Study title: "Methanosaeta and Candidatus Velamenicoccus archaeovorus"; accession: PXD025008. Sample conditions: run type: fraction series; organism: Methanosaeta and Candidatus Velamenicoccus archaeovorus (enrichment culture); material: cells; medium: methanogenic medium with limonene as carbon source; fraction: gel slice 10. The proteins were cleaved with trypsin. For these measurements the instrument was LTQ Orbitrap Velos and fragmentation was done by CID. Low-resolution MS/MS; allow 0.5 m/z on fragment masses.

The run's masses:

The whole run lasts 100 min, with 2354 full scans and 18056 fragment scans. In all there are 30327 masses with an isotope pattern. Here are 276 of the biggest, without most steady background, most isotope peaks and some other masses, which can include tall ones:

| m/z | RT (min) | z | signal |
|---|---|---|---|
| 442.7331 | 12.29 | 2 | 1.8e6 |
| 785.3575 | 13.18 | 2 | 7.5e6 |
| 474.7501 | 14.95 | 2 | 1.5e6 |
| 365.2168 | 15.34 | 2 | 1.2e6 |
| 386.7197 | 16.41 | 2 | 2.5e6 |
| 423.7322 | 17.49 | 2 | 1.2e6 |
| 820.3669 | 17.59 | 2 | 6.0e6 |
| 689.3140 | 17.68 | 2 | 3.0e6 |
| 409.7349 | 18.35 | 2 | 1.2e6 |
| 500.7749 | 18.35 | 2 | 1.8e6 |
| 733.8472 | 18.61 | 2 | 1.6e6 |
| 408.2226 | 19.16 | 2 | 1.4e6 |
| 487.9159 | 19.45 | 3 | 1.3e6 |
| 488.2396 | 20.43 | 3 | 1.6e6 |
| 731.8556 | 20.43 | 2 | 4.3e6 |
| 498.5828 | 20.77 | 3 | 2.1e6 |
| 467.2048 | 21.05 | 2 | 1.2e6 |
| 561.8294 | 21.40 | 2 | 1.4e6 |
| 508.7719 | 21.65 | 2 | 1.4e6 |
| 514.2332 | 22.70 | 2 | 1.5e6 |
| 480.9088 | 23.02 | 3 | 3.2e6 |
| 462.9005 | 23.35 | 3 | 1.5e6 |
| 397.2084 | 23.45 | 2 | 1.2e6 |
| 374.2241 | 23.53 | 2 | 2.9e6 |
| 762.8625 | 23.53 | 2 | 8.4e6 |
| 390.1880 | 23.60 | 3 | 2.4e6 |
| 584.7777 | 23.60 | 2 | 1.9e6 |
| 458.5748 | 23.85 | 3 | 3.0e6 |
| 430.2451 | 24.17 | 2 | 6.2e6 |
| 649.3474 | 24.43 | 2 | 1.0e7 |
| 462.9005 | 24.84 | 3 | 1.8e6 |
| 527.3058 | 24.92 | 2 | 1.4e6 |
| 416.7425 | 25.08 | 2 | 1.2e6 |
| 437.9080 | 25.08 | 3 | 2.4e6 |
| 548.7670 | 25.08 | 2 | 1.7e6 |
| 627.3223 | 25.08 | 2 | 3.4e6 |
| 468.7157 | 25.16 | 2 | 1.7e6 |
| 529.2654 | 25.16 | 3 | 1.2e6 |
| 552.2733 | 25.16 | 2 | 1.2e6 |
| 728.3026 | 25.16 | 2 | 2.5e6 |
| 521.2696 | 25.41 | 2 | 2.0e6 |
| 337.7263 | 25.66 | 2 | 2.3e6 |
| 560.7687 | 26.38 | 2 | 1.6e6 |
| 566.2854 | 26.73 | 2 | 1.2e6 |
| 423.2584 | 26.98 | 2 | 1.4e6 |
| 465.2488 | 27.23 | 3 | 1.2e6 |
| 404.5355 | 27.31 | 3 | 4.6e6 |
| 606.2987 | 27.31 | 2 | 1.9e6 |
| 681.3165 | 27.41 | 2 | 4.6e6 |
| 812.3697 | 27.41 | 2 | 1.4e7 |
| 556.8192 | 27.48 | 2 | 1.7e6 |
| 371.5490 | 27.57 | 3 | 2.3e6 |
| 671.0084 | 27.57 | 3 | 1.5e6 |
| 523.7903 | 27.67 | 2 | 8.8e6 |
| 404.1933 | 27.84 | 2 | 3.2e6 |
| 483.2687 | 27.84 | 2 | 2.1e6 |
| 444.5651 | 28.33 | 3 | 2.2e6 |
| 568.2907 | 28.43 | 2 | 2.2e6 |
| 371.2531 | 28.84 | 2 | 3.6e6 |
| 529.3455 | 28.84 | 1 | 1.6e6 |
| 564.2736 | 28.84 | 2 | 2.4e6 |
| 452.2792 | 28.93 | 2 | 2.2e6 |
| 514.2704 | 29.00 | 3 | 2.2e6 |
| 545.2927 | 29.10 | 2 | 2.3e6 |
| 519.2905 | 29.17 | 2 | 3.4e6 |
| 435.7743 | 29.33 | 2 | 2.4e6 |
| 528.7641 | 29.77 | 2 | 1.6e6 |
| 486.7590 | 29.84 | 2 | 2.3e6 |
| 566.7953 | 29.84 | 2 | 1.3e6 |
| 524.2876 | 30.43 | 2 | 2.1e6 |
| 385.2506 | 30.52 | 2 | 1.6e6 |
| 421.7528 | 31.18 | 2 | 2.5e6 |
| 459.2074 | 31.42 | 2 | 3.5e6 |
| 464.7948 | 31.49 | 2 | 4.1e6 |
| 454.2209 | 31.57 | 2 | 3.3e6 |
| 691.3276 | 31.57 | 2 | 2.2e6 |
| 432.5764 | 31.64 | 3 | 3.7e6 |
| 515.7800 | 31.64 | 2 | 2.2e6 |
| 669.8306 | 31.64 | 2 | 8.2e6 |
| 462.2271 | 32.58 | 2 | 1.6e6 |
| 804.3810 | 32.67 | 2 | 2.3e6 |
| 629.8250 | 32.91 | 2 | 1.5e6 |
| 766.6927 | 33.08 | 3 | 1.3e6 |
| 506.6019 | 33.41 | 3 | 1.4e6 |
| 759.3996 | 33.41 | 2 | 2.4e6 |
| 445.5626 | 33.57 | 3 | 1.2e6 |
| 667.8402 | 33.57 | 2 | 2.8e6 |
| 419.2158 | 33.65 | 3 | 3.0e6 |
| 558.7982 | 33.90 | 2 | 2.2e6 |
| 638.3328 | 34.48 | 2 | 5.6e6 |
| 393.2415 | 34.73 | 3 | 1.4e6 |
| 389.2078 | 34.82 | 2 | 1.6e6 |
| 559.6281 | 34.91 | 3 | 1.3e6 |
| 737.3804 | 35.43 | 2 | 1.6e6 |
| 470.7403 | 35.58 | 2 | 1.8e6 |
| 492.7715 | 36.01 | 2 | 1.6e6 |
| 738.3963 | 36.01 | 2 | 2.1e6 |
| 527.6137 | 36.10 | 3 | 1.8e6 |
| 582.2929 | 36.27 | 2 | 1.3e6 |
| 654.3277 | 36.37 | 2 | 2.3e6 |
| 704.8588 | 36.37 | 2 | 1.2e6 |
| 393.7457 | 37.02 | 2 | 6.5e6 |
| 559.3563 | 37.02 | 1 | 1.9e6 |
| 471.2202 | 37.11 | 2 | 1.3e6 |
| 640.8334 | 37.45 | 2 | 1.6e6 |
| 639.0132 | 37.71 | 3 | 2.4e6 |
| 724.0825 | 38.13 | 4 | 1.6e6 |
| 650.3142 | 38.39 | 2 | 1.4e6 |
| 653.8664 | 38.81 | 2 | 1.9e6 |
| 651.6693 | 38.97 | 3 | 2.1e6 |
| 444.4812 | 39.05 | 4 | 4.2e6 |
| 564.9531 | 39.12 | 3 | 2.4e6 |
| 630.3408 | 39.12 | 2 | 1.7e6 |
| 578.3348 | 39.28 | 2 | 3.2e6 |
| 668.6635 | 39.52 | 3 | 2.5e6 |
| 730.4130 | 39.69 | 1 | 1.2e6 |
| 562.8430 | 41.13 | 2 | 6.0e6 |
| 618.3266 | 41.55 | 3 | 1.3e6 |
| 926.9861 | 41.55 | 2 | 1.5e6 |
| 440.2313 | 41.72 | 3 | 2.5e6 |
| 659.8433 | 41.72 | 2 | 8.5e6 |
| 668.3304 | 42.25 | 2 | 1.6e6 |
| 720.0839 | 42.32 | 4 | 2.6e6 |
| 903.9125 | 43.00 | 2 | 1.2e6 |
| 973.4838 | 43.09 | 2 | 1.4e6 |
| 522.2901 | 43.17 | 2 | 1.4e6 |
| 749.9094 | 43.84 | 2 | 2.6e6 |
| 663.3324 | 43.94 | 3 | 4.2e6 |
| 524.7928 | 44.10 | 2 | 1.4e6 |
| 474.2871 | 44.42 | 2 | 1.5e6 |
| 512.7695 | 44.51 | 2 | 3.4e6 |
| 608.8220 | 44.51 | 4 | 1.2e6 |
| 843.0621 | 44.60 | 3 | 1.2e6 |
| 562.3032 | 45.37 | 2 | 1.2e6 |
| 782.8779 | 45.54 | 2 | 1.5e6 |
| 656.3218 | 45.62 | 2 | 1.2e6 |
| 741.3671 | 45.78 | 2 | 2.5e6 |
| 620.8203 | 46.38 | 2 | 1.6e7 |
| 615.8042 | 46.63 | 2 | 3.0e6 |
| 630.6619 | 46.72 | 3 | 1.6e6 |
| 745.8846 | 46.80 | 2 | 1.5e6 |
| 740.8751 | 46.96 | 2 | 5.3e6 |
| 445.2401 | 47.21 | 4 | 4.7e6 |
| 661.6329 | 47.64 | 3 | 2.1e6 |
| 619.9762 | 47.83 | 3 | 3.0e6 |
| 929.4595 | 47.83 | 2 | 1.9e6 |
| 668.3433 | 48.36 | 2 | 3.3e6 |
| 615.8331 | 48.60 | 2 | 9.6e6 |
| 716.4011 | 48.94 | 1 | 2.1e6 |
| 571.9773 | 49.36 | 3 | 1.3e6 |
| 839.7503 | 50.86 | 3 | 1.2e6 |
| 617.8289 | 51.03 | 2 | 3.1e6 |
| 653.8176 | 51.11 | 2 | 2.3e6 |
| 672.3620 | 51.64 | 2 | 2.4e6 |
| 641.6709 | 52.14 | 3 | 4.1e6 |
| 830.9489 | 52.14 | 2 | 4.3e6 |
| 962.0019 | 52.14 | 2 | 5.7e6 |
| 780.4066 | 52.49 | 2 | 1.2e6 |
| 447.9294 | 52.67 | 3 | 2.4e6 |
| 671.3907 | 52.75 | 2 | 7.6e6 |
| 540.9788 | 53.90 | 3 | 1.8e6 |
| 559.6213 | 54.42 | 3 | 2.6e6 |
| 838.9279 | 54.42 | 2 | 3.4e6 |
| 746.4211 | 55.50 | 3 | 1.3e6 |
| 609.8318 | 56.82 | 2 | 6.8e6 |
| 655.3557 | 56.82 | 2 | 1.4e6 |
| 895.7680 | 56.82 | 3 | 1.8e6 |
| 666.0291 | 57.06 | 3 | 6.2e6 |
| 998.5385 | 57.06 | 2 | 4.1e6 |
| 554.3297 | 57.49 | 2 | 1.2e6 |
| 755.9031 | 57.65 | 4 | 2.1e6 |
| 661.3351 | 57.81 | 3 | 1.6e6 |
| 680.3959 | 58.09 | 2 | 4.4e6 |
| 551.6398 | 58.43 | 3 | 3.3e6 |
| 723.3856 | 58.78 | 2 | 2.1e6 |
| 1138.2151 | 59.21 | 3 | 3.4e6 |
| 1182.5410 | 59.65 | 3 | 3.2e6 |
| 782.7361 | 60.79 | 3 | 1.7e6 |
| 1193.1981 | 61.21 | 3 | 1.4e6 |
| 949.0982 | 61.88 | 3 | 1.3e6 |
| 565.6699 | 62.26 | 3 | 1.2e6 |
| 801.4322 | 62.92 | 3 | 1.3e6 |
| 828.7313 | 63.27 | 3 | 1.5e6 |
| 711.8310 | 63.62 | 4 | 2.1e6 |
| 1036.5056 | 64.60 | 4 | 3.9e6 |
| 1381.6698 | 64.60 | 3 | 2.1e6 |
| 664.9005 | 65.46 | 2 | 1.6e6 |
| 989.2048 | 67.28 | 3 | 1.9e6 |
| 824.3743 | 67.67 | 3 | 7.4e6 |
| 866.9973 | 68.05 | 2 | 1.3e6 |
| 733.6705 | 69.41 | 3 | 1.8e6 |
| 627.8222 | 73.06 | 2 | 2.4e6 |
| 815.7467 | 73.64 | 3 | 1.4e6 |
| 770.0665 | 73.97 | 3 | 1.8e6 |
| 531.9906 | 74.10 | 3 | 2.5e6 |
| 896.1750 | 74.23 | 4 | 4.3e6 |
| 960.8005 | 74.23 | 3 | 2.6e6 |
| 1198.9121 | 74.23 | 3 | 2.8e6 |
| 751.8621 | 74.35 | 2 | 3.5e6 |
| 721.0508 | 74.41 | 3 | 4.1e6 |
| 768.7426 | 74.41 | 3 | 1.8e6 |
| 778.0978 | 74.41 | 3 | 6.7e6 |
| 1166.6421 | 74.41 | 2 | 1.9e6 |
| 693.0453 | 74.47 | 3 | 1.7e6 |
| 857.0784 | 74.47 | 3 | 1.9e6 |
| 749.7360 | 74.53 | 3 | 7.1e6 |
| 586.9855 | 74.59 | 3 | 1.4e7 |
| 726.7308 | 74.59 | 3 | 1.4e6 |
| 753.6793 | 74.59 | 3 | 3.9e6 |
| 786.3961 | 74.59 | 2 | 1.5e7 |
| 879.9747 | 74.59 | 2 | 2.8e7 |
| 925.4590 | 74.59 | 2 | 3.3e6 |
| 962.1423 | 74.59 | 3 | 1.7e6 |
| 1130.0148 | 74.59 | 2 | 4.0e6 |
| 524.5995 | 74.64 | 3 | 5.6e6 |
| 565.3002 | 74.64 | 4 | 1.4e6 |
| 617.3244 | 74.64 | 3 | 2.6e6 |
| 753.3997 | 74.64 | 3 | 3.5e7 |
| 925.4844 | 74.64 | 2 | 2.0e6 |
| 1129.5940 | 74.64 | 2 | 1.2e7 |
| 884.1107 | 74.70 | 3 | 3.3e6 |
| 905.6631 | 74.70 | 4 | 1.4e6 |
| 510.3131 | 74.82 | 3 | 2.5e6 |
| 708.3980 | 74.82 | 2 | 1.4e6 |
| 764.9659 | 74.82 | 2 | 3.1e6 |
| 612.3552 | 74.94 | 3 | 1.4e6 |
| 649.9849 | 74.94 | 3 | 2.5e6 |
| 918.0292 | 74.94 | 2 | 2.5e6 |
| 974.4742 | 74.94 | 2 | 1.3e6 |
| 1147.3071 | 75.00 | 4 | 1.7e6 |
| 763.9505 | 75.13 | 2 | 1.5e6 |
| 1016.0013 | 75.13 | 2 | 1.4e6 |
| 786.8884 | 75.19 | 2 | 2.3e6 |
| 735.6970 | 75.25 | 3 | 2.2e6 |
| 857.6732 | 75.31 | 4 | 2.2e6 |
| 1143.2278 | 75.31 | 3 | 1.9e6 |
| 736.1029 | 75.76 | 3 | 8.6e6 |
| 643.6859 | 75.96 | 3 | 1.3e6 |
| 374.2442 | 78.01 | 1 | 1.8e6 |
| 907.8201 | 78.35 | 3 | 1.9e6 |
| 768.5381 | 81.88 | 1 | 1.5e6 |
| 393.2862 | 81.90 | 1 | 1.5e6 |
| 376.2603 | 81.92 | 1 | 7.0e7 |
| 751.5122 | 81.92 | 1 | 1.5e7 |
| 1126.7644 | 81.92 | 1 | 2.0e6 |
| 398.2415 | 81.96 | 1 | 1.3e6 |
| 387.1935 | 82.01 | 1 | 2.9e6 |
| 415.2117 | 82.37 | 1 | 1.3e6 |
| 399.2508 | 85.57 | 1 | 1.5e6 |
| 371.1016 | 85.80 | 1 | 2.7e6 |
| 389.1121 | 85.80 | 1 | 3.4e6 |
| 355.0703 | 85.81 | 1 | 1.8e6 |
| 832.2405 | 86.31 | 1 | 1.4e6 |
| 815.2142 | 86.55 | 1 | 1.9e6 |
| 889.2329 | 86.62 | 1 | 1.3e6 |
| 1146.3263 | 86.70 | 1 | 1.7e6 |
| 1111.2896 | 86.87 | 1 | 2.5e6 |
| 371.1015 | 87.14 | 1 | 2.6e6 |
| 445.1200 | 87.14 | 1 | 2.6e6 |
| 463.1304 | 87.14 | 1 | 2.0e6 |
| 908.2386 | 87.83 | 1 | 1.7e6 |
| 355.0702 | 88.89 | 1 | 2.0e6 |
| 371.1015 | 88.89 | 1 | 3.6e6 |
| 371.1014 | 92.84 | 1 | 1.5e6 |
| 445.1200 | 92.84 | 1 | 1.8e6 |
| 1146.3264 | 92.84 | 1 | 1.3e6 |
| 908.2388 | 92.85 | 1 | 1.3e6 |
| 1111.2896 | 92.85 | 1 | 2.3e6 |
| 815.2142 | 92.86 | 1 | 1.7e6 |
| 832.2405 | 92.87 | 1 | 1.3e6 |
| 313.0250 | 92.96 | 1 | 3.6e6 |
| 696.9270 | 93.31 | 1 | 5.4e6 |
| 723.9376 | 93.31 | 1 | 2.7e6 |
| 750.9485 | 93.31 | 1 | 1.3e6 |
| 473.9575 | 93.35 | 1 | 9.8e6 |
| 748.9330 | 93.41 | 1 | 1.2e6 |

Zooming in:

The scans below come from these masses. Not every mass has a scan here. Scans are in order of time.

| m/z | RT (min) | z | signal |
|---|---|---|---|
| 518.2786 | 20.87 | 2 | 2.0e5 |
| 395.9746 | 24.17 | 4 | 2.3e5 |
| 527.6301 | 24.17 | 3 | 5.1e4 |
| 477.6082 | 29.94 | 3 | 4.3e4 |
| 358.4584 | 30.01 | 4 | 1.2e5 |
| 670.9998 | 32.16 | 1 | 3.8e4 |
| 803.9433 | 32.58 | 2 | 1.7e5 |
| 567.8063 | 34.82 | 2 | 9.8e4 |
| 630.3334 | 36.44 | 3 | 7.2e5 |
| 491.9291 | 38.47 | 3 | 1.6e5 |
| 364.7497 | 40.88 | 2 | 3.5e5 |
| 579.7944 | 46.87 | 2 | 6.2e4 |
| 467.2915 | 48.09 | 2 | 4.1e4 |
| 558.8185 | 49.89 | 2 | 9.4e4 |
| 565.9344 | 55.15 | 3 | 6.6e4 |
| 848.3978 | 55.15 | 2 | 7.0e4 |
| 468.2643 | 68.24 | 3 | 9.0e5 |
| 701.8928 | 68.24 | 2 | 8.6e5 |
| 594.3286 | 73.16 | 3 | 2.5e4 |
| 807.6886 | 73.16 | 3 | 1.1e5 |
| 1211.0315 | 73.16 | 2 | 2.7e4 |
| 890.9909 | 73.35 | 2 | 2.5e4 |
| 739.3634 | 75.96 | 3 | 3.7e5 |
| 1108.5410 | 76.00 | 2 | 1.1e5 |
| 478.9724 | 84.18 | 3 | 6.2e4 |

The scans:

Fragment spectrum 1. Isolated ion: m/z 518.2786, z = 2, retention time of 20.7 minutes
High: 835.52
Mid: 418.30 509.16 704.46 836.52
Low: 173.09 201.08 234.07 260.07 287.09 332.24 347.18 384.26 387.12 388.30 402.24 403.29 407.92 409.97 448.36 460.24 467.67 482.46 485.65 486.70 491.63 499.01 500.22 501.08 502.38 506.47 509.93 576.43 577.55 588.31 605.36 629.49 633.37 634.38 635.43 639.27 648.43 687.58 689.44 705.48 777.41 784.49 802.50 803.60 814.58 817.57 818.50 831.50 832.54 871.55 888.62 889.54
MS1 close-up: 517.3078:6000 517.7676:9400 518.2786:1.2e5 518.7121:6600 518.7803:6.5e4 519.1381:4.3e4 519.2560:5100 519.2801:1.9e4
What each peak is: 234.07 = y2+ +SK, 347.18 = y3+ +L, 448.36 = y4+ +T, 576.43 = y5+ +Q, 704.46 = y6+ +Q, 835.52 = y7+ +M, 418.30 = y7++, 201.08 = b2+ +TV, 332.24 = b3+ +M, 460.24 = b4+ +Q, 588.31 = b5+ +Q, 802.50 = b7+ +TL, 889.54 = b8+ +S, 784.49 = b7-H2O+, 173.09 = a2+, 509.16 = precursor-H2O++, 577.55 = y5+ 13C, 705.48 = y6+ 13C, 803.60 = b7+ 13C, 836.52 = y7+ 13C
Candidate: TVMQQTLSK
Certainty: very high

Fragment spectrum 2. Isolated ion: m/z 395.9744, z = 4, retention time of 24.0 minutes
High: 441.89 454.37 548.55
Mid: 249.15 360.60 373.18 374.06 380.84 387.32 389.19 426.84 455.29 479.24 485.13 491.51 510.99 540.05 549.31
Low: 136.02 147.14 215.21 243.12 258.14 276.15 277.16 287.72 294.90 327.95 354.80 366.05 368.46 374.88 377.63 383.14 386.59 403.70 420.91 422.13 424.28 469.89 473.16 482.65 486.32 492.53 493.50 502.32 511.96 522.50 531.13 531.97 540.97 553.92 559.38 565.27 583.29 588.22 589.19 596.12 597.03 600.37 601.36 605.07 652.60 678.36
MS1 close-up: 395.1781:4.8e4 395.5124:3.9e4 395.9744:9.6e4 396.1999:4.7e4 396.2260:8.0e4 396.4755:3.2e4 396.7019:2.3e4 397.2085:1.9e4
What each peak is: 147.14 = y1+ +K, 276.15 = y2+ +E, 389.19 = y3+ +L, 502.32 = y4+ +L, 441.89 = y7++ +HKD, 491.51 = y8++ +V, 548.55 = y9++ +N, 366.05 = y9+++, 605.07 = y10++ +L, 600.37 = b5+, 479.24 = b12+++, 258.14 = y2-H2O+, 583.29 = b5-NH3+, 373.18 = b3+ or y6++, 601.36 = b5+ 13C
Candidate: RSELNVHKDLLEK
Certainty: very high

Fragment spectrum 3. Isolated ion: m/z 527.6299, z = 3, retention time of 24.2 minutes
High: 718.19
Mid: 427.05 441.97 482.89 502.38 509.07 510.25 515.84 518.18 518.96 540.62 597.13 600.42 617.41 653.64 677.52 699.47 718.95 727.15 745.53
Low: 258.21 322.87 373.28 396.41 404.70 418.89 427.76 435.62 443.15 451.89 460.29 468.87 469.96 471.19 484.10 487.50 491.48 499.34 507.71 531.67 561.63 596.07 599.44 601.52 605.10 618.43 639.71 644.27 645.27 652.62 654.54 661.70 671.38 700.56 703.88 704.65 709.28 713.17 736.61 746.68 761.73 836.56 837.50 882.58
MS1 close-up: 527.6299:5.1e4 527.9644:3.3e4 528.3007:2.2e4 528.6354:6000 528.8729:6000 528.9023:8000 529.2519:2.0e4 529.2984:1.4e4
Same neutral mass as scan 2, in a different charge state and at about the same time. Shared peaks include scan 2's b5+, y4+, y7++, y8++ and y10++.
What each peak is: 502.38 = y4+, 617.41 = y5+ +D, 745.53 = y6+ +K, 882.58 = y7+ +H, 441.97 = y7++, 491.48 = y8++ +V, 605.10 = y10++ +LN, 713.17 = y12++ +SE, 600.42 = b5+, 699.47 = b6+ +V, 836.56 = b7+ +H, 418.89 = b7++, 540.62 = b9++ +KD, 597.13 = b10++ +L, 653.64 = b11++ +L, 718.19 = b12++ +E, 258.21 = y2-H2O+, 599.44 = y5-H2O+, 596.07 = y10-H2O++, 601.52 = b5+ 13C, 618.43 = y5+ 13C, 700.56 = b6+ 13C, 746.68 = y6+ 13C, 837.50 = b7+ 13C
Candidate: RSELNVHKDLLEK
Certainty: very high

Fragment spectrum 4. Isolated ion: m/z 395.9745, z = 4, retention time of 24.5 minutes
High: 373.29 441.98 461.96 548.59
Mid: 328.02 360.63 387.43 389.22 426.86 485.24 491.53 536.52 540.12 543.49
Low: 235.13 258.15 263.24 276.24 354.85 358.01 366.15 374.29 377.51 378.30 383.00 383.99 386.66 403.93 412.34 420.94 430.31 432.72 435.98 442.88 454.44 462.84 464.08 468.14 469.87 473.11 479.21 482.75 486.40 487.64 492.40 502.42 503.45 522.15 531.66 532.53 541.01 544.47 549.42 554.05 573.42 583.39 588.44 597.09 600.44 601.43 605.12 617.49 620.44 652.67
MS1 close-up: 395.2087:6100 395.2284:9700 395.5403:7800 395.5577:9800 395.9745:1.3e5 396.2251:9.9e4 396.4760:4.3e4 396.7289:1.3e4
Same precursor as scan 2 and at about the same time. Shared peaks include that scan's b12+++, y2+, y3+, y4+, y7++, y8++, y9++ and y9+++.
What each peak is: 276.24 = y2+ +EK, 389.22 = y3+ +L, 502.42 = y4+ +L, 617.49 = y5+ +D, 441.98 = y7++ +HK, 491.53 = y8++ +V, 548.59 = y9++ +N, 366.15 = y9+++, 600.44 = b5+, 479.21 = b12+++, 373.29 = b3+ or y6++, 503.45 = y4+ 13C, 601.43 = b5+ 13C
Candidate: RSELNVHKDLLEK
Certainty: very high

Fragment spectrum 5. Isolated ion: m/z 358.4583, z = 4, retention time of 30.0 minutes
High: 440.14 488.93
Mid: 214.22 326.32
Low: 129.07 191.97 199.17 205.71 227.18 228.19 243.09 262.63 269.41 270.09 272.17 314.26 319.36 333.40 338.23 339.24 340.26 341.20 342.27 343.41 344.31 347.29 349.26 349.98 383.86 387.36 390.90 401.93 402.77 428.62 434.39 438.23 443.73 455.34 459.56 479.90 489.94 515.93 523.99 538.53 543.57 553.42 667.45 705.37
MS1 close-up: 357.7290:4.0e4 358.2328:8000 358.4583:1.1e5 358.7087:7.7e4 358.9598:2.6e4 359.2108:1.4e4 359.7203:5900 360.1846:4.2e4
What each peak is: 272.17 = y2+ +PR, 383.86 = y6++, 488.93 = y8++ +PL, 401.93 = y10+++ +KV, 228.19 = b2+ +IN, 455.34 = b4+ +KV, 390.90 = b7++ +PLD, 515.93 = b9++ +IH, 326.32 = y8+++ or y5++, 440.14 = y7++ or y11+++
Candidate: INKVPLDIHEPR
Certainty: very high

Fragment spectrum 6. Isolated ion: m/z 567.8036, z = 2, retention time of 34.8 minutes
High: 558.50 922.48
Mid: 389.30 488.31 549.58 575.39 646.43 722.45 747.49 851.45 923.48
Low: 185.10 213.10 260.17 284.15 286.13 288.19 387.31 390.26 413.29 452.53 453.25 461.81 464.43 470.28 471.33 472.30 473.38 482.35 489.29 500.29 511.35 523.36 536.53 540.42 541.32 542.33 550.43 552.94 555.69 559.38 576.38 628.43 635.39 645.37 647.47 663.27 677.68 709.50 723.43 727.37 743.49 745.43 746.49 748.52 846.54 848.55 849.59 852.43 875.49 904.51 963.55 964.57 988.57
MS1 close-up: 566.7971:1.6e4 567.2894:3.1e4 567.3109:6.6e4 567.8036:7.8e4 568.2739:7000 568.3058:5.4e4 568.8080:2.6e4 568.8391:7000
What each peak is: 260.17 = y2+ +LK, 472.30 = y4+ +PD, 635.39 = y5+ +Y, 722.45 = y6+ +S, 851.45 = y7+ +E, 922.48 = y8+ +A, 461.81 = y8++, 511.35 = y9++ +V, 213.10 = b2+ +LV, 284.15 = b3+ +A, 413.29 = b4+ +E, 500.29 = b5+ +S, 663.27 = b6+ +Y, 875.49 = b8+ +PD, 988.57 = b9+ +L, 904.51 = y8-H2O+, 482.35 = b5-H2O+, 645.37 = b6-H2O+, 185.10 = a2+, 558.50 = precursor-H2O++, 723.43 = y6+ 13C, 852.43 = y7+ 13C, 923.48 = y8+ 13C
Candidate: LVAESYPDLK
Certainty: very high

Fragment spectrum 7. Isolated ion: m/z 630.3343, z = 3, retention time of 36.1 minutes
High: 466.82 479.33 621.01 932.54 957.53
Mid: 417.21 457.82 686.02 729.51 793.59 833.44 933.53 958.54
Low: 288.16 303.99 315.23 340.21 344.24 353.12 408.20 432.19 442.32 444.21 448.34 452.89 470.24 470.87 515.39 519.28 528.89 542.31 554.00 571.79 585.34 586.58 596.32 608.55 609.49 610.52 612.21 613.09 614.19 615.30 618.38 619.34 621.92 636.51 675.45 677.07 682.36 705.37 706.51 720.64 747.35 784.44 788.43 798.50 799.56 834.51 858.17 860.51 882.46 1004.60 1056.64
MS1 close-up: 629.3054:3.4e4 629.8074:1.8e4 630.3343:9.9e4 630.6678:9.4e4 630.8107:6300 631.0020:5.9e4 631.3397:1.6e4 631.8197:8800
What each peak is: 432.19 = y3+ +QER, 519.28 = y4+ +S, 618.38 = y5+ +V, 747.35 = y6+ +E, 860.51 = y7+ +I, 957.53 = y8+ +P, 479.33 = y8++, 1056.64 = y9+ +V, 528.89 = y9++, 542.31 = b6+, 705.37 = b7+ +Y, 833.44 = b8+ +Q, 417.21 = b8++, 932.54 = b9+ +V, 466.82 = b9++, 515.39 = b10++ +P, 571.79 = b11++ +I, 636.51 = b12++ +E, 686.02 = b13++ +V, 729.51 = b14++ +S, 793.59 = b15++ +Q, 457.82 = b9-H2O++, 619.34 = y5+ 13C, 706.51 = b7+ 13C, 834.51 = b8+ 13C, 933.53 = b9+ 13C, 958.54 = y8+ 13C
Candidate: RVGGATYQVPIEVSQER
Certainty: very high

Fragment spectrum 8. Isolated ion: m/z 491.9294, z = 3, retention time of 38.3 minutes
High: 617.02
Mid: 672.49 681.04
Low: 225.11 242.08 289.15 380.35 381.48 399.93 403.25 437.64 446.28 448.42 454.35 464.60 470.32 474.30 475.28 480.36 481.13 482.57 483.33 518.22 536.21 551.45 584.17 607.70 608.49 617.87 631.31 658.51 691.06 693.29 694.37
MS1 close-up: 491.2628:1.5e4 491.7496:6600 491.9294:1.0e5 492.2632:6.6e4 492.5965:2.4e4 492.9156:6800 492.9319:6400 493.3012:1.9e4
What each peak is: 403.25 = y4+, 518.22 = y5+ +D, 380.35 = y7++ +KL, 551.45 = y10++ +NID, 617.02 = y11++ +M, 681.04 = y12++ +Q, 454.35 = y12+++, 242.08 = b2+ +LQ, 225.11 = b2-NH3+
Candidate: LQMNIDKLDGQAK
Certainty: very high

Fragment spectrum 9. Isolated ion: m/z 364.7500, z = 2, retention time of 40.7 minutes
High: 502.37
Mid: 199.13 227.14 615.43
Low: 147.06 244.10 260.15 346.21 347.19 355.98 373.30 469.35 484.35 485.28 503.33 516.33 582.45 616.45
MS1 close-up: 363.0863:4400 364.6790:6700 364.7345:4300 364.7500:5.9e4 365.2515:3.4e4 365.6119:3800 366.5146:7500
What each peak is: no ion series assigned
Candidate: unassigned

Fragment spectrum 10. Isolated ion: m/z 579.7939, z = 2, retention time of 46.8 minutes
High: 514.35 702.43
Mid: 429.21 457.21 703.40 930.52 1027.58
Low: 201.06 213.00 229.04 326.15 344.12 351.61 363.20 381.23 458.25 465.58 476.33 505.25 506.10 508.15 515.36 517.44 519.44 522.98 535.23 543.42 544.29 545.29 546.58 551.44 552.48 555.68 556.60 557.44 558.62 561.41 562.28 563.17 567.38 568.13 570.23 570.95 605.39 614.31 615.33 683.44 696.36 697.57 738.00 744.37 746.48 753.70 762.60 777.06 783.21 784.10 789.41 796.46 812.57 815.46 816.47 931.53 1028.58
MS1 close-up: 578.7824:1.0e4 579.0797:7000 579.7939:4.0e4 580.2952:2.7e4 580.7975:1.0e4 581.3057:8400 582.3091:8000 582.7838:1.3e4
What each peak is: 363.20 = y3+ +STR, 476.33 = y4+ +I, 605.39 = y5+ +E, 702.43 = y6+ +P, 815.46 = y7+ +L, 930.52 = y8+ +D, 1027.58 = y9+ +P, 514.35 = y9++, 229.04 = b2+ +MP, 344.12 = b3+ +D, 457.21 = b4+ +L, 683.44 = b6+ +PE, 796.46 = b7+ +I, 326.15 = b3-H2O+, 429.21 = a4+, 570.95 = precursor-H2O++, 703.40 = y6+ 13C, 816.47 = y7+ 13C, 931.53 = y8+ 13C, 1028.58 = y9+ 13C
Candidate: MPDLPEISTR
Certainty: very high

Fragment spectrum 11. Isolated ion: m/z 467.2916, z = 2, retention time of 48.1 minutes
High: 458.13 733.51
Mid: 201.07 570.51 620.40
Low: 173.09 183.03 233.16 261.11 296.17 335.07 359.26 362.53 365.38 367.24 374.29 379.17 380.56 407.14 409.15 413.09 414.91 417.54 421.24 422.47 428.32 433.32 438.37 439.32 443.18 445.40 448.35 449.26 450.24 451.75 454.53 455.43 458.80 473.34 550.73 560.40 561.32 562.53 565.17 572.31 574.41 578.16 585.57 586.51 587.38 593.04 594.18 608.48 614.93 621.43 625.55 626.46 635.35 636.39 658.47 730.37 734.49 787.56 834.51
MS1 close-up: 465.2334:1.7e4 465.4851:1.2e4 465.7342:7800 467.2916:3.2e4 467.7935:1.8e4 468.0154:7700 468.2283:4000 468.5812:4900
What each peak is: 374.29 = y3+ +NIK, 473.34 = y4+ +V, 620.40 = y5+ +F, 733.51 = y6+ +L, 367.24 = y6++, 834.51 = y7+ +T, 201.07 = b2+ +VT, 560.40 = b5+ +LFV, 787.56 = b7+ +NI, 296.17 = b3-H2O+, 173.09 = a2+, 433.32 = a4+, 458.13 = precursor-H2O++, 621.43 = y5+ 13C, 734.49 = y6+ 13C
Candidate: VTLFVNIK
Certainty: very high

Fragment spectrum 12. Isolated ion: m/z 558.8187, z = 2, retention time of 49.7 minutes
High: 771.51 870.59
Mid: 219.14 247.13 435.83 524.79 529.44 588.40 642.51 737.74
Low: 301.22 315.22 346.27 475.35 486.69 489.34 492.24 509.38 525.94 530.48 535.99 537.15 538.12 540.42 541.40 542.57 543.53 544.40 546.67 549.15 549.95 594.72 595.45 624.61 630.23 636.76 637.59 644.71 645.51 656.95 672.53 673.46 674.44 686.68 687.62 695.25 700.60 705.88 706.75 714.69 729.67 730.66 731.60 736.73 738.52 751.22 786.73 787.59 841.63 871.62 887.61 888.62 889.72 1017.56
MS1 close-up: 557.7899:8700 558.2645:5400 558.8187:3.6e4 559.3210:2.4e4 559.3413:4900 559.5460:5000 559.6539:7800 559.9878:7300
What each peak is: 529.44 = y5+, 642.51 = y6+ +L, 771.51 = y7+ +E, 870.59 = y8+ +V, 435.83 = y8++, 1017.56 = y9+ +F, 509.38 = y9++, 247.13 = b2+ +VF, 346.27 = b3+ +V, 475.35 = b4+ +E, 588.40 = b5+ +L, 841.63 = b8+ +PGV, 219.14 = a2+, 530.48 = y5+ 13C, 871.62 = y8+ 13C
Candidate: VFVELPGVEK
Certainty: very high

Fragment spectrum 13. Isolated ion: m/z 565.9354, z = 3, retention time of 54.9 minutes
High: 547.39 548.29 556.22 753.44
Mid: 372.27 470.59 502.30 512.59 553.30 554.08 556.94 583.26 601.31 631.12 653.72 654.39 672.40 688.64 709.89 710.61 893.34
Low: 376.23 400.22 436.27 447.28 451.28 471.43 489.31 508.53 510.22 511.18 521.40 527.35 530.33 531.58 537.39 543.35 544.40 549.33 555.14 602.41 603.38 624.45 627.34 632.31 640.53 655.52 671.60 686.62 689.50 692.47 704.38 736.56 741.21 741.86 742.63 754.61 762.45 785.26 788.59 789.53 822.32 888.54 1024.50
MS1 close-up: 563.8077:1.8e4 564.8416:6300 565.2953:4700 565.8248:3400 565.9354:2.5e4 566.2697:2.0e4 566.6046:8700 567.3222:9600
What each peak is: 372.27 = y4+, 544.40 = y6+ +TA, 601.31 = y7+ +G, 672.40 = y8+ +A, 502.30 = y11++ +EAM, 640.53 = y13++ +LY, 762.45 = y15++ +ED, 530.33 = b5+, 822.32 = b7+ +YE, 893.34 = b8+ +A, 447.28 = b8++, 1024.50 = b9+ +M, 548.29 = b10++ +A, 627.34 = b12++ +GT, 527.35 = y6-NH3+, 602.41 = y7+ 13C
Candidate: TAEDLYEAMAGTAPGAK
Certainty: very high

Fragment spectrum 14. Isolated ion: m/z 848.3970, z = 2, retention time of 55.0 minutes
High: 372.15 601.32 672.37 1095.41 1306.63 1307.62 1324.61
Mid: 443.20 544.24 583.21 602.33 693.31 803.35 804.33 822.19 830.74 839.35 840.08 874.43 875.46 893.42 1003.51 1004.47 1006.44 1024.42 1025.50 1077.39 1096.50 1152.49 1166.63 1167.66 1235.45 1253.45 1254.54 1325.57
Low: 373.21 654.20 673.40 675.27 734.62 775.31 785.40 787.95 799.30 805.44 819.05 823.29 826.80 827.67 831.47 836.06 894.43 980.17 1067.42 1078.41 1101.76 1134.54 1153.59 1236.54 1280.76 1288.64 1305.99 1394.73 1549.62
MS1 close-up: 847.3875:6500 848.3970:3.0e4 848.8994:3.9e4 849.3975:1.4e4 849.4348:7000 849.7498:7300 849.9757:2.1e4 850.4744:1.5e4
Same neutral mass as scan 13, in a different charge state and at about the same time. Recurring here: scan 13's b7+, b8+, b9+, y4+, y6+, y7+ and y8+.
What each peak is: 372.15 = y4+, 443.20 = y5+ +A, 544.24 = y6+ +T, 601.32 = y7+ +G, 672.37 = y8+ +A, 803.35 = y9+ +M, 874.43 = y10+ +A, 1003.51 = y11+ +E, 1166.63 = y12+ +Y, 1394.73 = y14+ +DL, 693.31 = b6+, 822.19 = b7+ +E, 893.42 = b8+ +A, 1024.42 = b9+ +M, 1095.41 = b10+ +A, 1152.49 = b11+ +G, 1253.45 = b12+ +T, 1324.61 = b13+ +A, 1549.62 = b16+ +PGA, 775.31 = b16++, 785.40 = y9-H2O+, 675.27 = b6-H2O+, 1006.44 = b9-H2O+, 1134.54 = b11-H2O+, 1235.45 = b12-H2O+, 1306.63 = b13-H2O+, 1067.42 = a10+, 839.35 = precursor-H2O++, 373.21 = y4+ 13C, 602.33 = y7+ 13C, 673.40 = y8+ 13C, 823.29 = b7+ 13C, 875.46 = y10+ 13C, 894.43 = b8+ 13C, 1004.47 = y11+ 13C, 1025.50 = b9+ 13C, 1096.50 = b10+ 13C, 1153.59 = b11+ 13C, 1167.66 = y12+ 13C, 1236.54 = b12-H2O+ 13C, 1254.54 = b12+ 13C, 1307.62 = b13-H2O+ 13C, 1325.57 = b13+ 13C
Candidate: TAEDLYEAMAGTAPGAK
Certainty: very high

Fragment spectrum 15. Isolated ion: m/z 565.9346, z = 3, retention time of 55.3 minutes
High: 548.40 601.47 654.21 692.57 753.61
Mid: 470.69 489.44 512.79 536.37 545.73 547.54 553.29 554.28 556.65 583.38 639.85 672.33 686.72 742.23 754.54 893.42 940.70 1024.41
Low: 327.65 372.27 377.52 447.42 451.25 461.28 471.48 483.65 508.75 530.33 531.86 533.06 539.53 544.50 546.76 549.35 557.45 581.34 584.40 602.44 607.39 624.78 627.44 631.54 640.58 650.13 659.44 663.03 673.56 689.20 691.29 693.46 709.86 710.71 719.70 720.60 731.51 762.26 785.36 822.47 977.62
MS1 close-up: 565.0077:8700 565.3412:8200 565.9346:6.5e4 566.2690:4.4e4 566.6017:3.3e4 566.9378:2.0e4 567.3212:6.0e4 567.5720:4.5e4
Same precursor as scan 13 and at about the same time. Shared peaks include scan 13's b10++, b12++, y4+, y6+, y7+, y8+, y13++ and y15++.
What each peak is: 372.27 = y4+, 544.50 = y6+ +TA, 601.47 = y7+ +G, 672.33 = y8+ +A, 640.58 = y13++, 762.26 = y15++ +ED, 530.33 = b5+, 822.47 = b7+ +YE, 893.42 = b8+ +A, 447.42 = b8++, 1024.41 = b9+ +M, 512.79 = b9++, 548.40 = b10++ +A, 627.44 = b12++ +GT, 663.03 = b13++ +A, 539.53 = b10-H2O++, 602.44 = y7+ 13C
Candidate: TAEDLYEAMAGTAPGAK
Certainty: very high

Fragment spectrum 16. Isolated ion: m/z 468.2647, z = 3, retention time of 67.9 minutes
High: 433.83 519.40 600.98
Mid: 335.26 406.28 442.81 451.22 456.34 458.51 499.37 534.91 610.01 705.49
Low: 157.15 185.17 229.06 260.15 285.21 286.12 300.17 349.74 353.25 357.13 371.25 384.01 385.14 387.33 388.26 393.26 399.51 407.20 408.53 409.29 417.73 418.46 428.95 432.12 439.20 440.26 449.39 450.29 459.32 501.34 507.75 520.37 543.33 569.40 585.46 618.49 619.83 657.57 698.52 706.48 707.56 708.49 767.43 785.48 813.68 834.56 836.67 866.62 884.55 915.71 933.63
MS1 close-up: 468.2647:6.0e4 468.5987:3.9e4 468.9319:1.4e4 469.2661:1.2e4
What each peak is: 335.26 = y3+ +TSK, 406.28 = y4+ +A, 519.40 = y5+ +L, 618.49 = y6+ +V, 705.49 = y7+ +S, 834.56 = y8+ +E, 417.73 = y8++, 933.63 = y9+ +V, 610.01 = y12++ +DAV, 185.17 = b2+ +AL, 300.17 = b3+ +D, 371.25 = b4+ +A, 569.40 = b6+ +VV, 698.52 = b7+ +E, 349.74 = b7++, 785.48 = b8+ +S, 393.26 = b8++, 884.55 = b9+ +V, 442.81 = b9++, 499.37 = b10++ +L, 534.91 = b11++ +A, 585.46 = b12++ +T, 388.26 = y4-H2O+, 501.34 = y5-H2O+, 458.51 = y9-H2O++, 600.98 = y12-H2O++, 767.43 = b8-H2O+, 866.62 = b9-H2O+, 433.83 = b9-H2O++, 157.15 = a2+, 353.25 = y7++ or b4-H2O+, 407.20 = y4+ 13C, 520.37 = y5+ 13C, 706.48 = y7+ 13C
Candidate: ALDAVVESVLATSK
Certainty: very high

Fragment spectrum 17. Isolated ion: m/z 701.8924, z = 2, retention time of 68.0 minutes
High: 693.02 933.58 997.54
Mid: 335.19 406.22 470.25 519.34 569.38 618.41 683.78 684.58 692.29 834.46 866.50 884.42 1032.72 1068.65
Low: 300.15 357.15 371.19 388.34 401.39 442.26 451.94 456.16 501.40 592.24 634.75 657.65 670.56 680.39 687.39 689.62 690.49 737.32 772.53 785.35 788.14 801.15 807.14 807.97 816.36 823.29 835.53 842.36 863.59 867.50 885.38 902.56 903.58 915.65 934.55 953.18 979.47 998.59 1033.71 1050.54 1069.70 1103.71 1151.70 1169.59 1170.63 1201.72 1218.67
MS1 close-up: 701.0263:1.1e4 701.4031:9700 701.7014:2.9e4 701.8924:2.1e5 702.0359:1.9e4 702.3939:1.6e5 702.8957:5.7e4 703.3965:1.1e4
Same neutral mass as scan 16, in a different charge state and at about the same time. Shared peaks include that scan's b8+, b9+, y3+, y4+, y5+, y6+, y8+ and y9+.
What each peak is: 335.19 = y3+ +TSK, 406.22 = y4+ +A, 519.34 = y5+ +L, 618.41 = y6+ +V, 834.46 = y8+ +ES, 933.58 = y9+ +V, 1032.72 = y10+ +V, 1103.71 = y11+ +A, 1218.67 = y12+ +D, 300.15 = b3+ +ALD, 371.19 = b4+ +A, 470.25 = b5+ +V, 569.38 = b6+ +V, 785.35 = b8+ +ES, 884.42 = b9+ +V, 997.54 = b10+ +L, 1068.65 = b11+ +A, 1169.59 = b12+ +T, 501.40 = y5-H2O+, 687.39 = y7-H2O+, 816.36 = y8-H2O+, 915.65 = y9-H2O+, 1201.72 = y12-NH3+, 680.39 = b7-H2O+, 866.50 = b9-H2O+, 979.47 = b10-H2O+, 1050.54 = b11-H2O+, 1151.70 = b12-H2O+, 442.26 = a5+, 693.02 = precursor-H2O++, 835.53 = y8+ 13C, 867.50 = b9-H2O+ 13C, 885.38 = b9+ 13C, 934.55 = y9+ 13C, 998.59 = b10+ 13C, 1033.71 = y10+ 13C, 1069.70 = b11+ 13C, 1170.63 = b12+ 13C
Candidate: ALDAVVESVLATSK
Certainty: very high

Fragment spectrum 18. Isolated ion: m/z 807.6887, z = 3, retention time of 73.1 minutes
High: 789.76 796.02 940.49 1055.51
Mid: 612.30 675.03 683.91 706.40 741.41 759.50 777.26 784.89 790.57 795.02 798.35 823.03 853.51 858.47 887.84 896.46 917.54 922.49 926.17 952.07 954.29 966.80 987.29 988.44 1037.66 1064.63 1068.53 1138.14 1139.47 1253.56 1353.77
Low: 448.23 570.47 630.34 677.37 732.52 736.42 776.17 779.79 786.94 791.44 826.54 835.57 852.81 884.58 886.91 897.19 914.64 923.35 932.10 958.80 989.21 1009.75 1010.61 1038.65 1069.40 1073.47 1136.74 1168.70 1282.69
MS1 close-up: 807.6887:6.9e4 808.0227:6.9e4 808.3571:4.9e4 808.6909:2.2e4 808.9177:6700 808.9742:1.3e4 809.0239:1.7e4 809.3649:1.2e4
What each peak is: 448.23 = y4+, 706.40 = y6+ +EE, 853.51 = y7+ +F, 940.49 = y8+ +S, 1055.51 = y9+ +D, 1168.70 = y10+ +L, 1282.69 = y11+ +N, 1353.77 = y12+ +A, 677.37 = y12++, 823.03 = y14++ +YQ, 896.46 = y15++ +F, 630.34 = b5+, 1068.53 = b8+ +FYQ, 1139.47 = b9+ +A, 1253.56 = b10+ +N, 683.91 = b11++ +L, 784.89 = b13++ +DS, 858.47 = b14++ +F, 1073.47 = b18++, 612.30 = b5-H2O+, 675.03 = b11-H2O++, 1064.63 = b18-H2O++, 732.52 = b12-H2O++ or y13-H2O++, 741.41 = y13++ or b12++, 922.49 = y8-H2O+ or b7-H2O+, 1069.40 = b8+ 13C
Candidate: EAWNEFYQANLDSFEETAEK
Certainty: very high

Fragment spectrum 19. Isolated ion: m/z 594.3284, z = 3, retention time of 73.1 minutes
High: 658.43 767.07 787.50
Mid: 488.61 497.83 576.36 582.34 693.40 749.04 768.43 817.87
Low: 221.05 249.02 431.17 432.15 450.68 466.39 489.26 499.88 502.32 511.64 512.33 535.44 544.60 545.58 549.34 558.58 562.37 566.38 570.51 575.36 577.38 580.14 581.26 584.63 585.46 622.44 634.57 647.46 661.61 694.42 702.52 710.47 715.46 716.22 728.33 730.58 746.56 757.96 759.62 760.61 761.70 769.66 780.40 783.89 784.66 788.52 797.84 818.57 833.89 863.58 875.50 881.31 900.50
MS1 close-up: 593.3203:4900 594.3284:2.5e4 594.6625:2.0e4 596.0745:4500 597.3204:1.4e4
What each peak is: 658.43 = y6+, 787.50 = y7+ +E, 900.50 = y8+ +I, 450.68 = y8++, 767.07 = y14++, 249.02 = b2+ +TF, 622.44 = b5+ +PLY, 693.40 = b6+ +A, 780.40 = b7+ +S, 881.31 = b8+ +T, 497.83 = b9++ +I, 562.37 = b10++ +E, 647.46 = b12++ +GI, 768.43 = b14++ +EL, 817.87 = b15++ +V, 757.96 = y14-H2O++, 221.05 = a2+, 488.61 = y4+ or b9-H2O++, 694.42 = b6+ 13C, 788.52 = y7+ 13C
Candidate: TFPLYASTIEGIELVK
Certainty: very high

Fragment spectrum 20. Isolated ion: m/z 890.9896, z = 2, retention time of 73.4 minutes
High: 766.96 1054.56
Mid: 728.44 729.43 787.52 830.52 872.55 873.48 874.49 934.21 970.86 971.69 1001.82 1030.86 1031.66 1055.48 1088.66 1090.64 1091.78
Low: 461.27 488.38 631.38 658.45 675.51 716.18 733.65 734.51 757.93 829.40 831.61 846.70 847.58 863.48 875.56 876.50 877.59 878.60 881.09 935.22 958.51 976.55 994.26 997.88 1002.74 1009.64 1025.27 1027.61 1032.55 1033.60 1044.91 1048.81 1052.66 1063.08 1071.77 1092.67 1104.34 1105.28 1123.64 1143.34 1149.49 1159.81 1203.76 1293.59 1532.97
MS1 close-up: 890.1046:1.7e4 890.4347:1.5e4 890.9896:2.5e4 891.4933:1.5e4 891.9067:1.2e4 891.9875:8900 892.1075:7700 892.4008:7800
The same neutral mass as scan 19, at another charge and at about the same time. The peaks in common include that scan's y6+, y7+ and y14++.
What each peak is: 488.38 = y4+, 658.45 = y6+ +GI, 787.52 = y7+ +E, 1088.66 = y10+ +STI, 1159.81 = y11+ +A, 1532.97 = y14+ +PLY, 766.96 = y14++, 1123.64 = b10+, 1293.59 = b12+ +GI, 675.51 = b6-H2O+, 863.48 = b8-H2O+, 976.55 = b9-H2O+
Candidate: TFPLYASTIEGIELVK
Certainty: very high

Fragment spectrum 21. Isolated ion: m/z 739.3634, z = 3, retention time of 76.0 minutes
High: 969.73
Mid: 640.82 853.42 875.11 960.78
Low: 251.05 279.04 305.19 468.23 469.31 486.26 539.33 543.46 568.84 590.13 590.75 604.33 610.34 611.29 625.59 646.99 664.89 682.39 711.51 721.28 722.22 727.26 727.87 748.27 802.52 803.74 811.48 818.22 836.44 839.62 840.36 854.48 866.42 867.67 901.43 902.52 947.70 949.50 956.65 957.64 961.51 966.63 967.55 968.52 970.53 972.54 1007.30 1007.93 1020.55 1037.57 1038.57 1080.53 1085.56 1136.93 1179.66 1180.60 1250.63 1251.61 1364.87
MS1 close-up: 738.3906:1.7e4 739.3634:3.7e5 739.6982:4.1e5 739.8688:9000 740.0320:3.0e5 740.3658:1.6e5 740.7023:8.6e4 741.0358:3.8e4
What each peak is: 305.19 = y3+ +TGK, 468.23 = y4+ +Y, 539.33 = y5+ +A, 610.34 = y6+ +A, 853.42 = y8+ +NE, 966.63 = y9+ +L, 1037.57 = y10+ +A, 568.84 = y11++ +V, 625.59 = y12++ +I, 969.73 = y18++, 279.04 = b2+ +DY, 604.33 = b5+ +PDL, 1080.53 = b9+, 1179.66 = b10+ +V, 1250.63 = b11+ +A, 682.39 = b12++ +L, 839.62 = b15++ +NEA, 875.11 = b16++ +A, 956.65 = b17++ +Y, 1007.30 = b18++ +T, 836.44 = y8-NH3+, 1020.55 = y10-NH3+, 960.78 = y18-H2O++, 251.05 = a2+, 469.31 = y4+ 13C, 611.29 = y6+ 13C, 1038.57 = y10+ 13C, 1180.60 = b10+ 13C, 1251.61 = b11+ 13C
Candidate: DYPDLYEAIVALNEAAYTGK
Certainty: very high

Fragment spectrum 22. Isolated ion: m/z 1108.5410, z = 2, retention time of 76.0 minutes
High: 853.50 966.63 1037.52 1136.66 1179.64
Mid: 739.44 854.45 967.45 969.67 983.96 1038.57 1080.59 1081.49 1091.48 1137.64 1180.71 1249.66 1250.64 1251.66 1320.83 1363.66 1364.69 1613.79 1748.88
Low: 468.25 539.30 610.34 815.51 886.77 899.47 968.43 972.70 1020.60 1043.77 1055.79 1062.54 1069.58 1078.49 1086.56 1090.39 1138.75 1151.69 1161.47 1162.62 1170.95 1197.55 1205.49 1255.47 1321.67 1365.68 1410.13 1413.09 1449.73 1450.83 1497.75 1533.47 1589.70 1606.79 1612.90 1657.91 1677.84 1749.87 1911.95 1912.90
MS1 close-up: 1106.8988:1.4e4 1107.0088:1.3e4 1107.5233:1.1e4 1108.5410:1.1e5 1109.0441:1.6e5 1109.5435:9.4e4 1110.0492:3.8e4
The same neutral mass as scan 21, at another charge and at about the same time. Recurring here: scan 21's b10+, y4+, y5+, y6+, y8+, y9+, y10+ and y18++.
What each peak is: 468.25 = y4+, 539.30 = y5+ +A, 610.34 = y6+ +A, 739.44 = y7+ +E, 853.50 = y8+ +N, 966.63 = y9+ +L, 1037.52 = y10+ +A, 1136.66 = y11+ +V, 1249.66 = y12+ +I, 1320.83 = y13+ +A, 1449.73 = y14+ +E, 1612.90 = y15+ +Y, 969.67 = y18++ +PDL, 1080.59 = b9+, 1179.64 = b10+ +V, 1363.66 = b12+ +AL, 1606.79 = b14+ +NE, 1677.84 = b15+ +A, 1748.88 = b16+ +A, 1911.95 = b17+ +Y, 1020.60 = y10-NH3+, 1062.54 = b9-H2O+, 854.45 = y8+ 13C, 1038.57 = y10+ 13C, 1137.64 = y11+ 13C, 1180.71 = b10+ 13C, 1321.67 = y13+ 13C, 1364.69 = b12+ 13C, 1450.83 = y14+ 13C, 1613.79 = y15+ 13C, 1749.87 = b16+ 13C, 1912.90 = b17+ 13C
Candidate: DYPDLYEAIVALNEAAYTGK
Certainty: very high

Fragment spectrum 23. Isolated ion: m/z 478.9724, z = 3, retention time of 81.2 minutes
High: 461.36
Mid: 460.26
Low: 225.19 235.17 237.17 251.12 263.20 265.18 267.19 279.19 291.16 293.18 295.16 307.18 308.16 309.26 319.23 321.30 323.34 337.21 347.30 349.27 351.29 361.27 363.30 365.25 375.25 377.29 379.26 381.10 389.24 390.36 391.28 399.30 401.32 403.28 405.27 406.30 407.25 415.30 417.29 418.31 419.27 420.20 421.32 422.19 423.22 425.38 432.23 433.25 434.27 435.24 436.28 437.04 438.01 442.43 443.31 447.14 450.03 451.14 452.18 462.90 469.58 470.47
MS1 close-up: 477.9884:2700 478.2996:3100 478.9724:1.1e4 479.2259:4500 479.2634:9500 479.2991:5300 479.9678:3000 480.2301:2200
What each peak is: no ion series assigned
Candidate: not identified

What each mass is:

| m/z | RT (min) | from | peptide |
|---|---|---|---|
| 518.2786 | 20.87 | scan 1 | TVMQQTLSK |
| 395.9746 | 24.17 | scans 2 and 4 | RSELNVHKDLLEK |
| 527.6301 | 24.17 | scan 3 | RSELNVHKDLLEK |
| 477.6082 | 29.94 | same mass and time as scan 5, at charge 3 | INKVPLDIHEPR |
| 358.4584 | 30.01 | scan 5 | INKVPLDIHEPR |
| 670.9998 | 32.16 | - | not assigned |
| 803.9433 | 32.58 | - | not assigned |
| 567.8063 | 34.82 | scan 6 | LVAESYPDLK |
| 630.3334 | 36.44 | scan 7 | RVGGATYQVPIEVSQER |
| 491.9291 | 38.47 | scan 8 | LQMNIDKLDGQAK |
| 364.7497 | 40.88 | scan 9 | not assigned |
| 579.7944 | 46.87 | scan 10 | MPDLPEISTR |
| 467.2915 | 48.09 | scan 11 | VTLFVNIK |
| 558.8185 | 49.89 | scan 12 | VFVELPGVEK |
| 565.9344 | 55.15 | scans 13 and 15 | TAEDLYEAMAGTAPGAK |
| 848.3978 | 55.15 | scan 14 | TAEDLYEAMAGTAPGAK |
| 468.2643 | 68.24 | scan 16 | ALDAVVESVLATSK |
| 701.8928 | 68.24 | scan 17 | ALDAVVESVLATSK |
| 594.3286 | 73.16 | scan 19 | TFPLYASTIEGIELVK |
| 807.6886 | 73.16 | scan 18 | EAWNEFYQANLDSFEETAEK |
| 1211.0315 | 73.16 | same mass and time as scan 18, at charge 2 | EAWNEFYQANLDSFEETAEK |
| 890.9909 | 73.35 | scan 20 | TFPLYASTIEGIELVK |
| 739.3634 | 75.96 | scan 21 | DYPDLYEAIVALNEAAYTGK |
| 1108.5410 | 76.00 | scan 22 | DYPDLYEAIVALNEAAYTGK |
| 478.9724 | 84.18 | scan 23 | not assigned |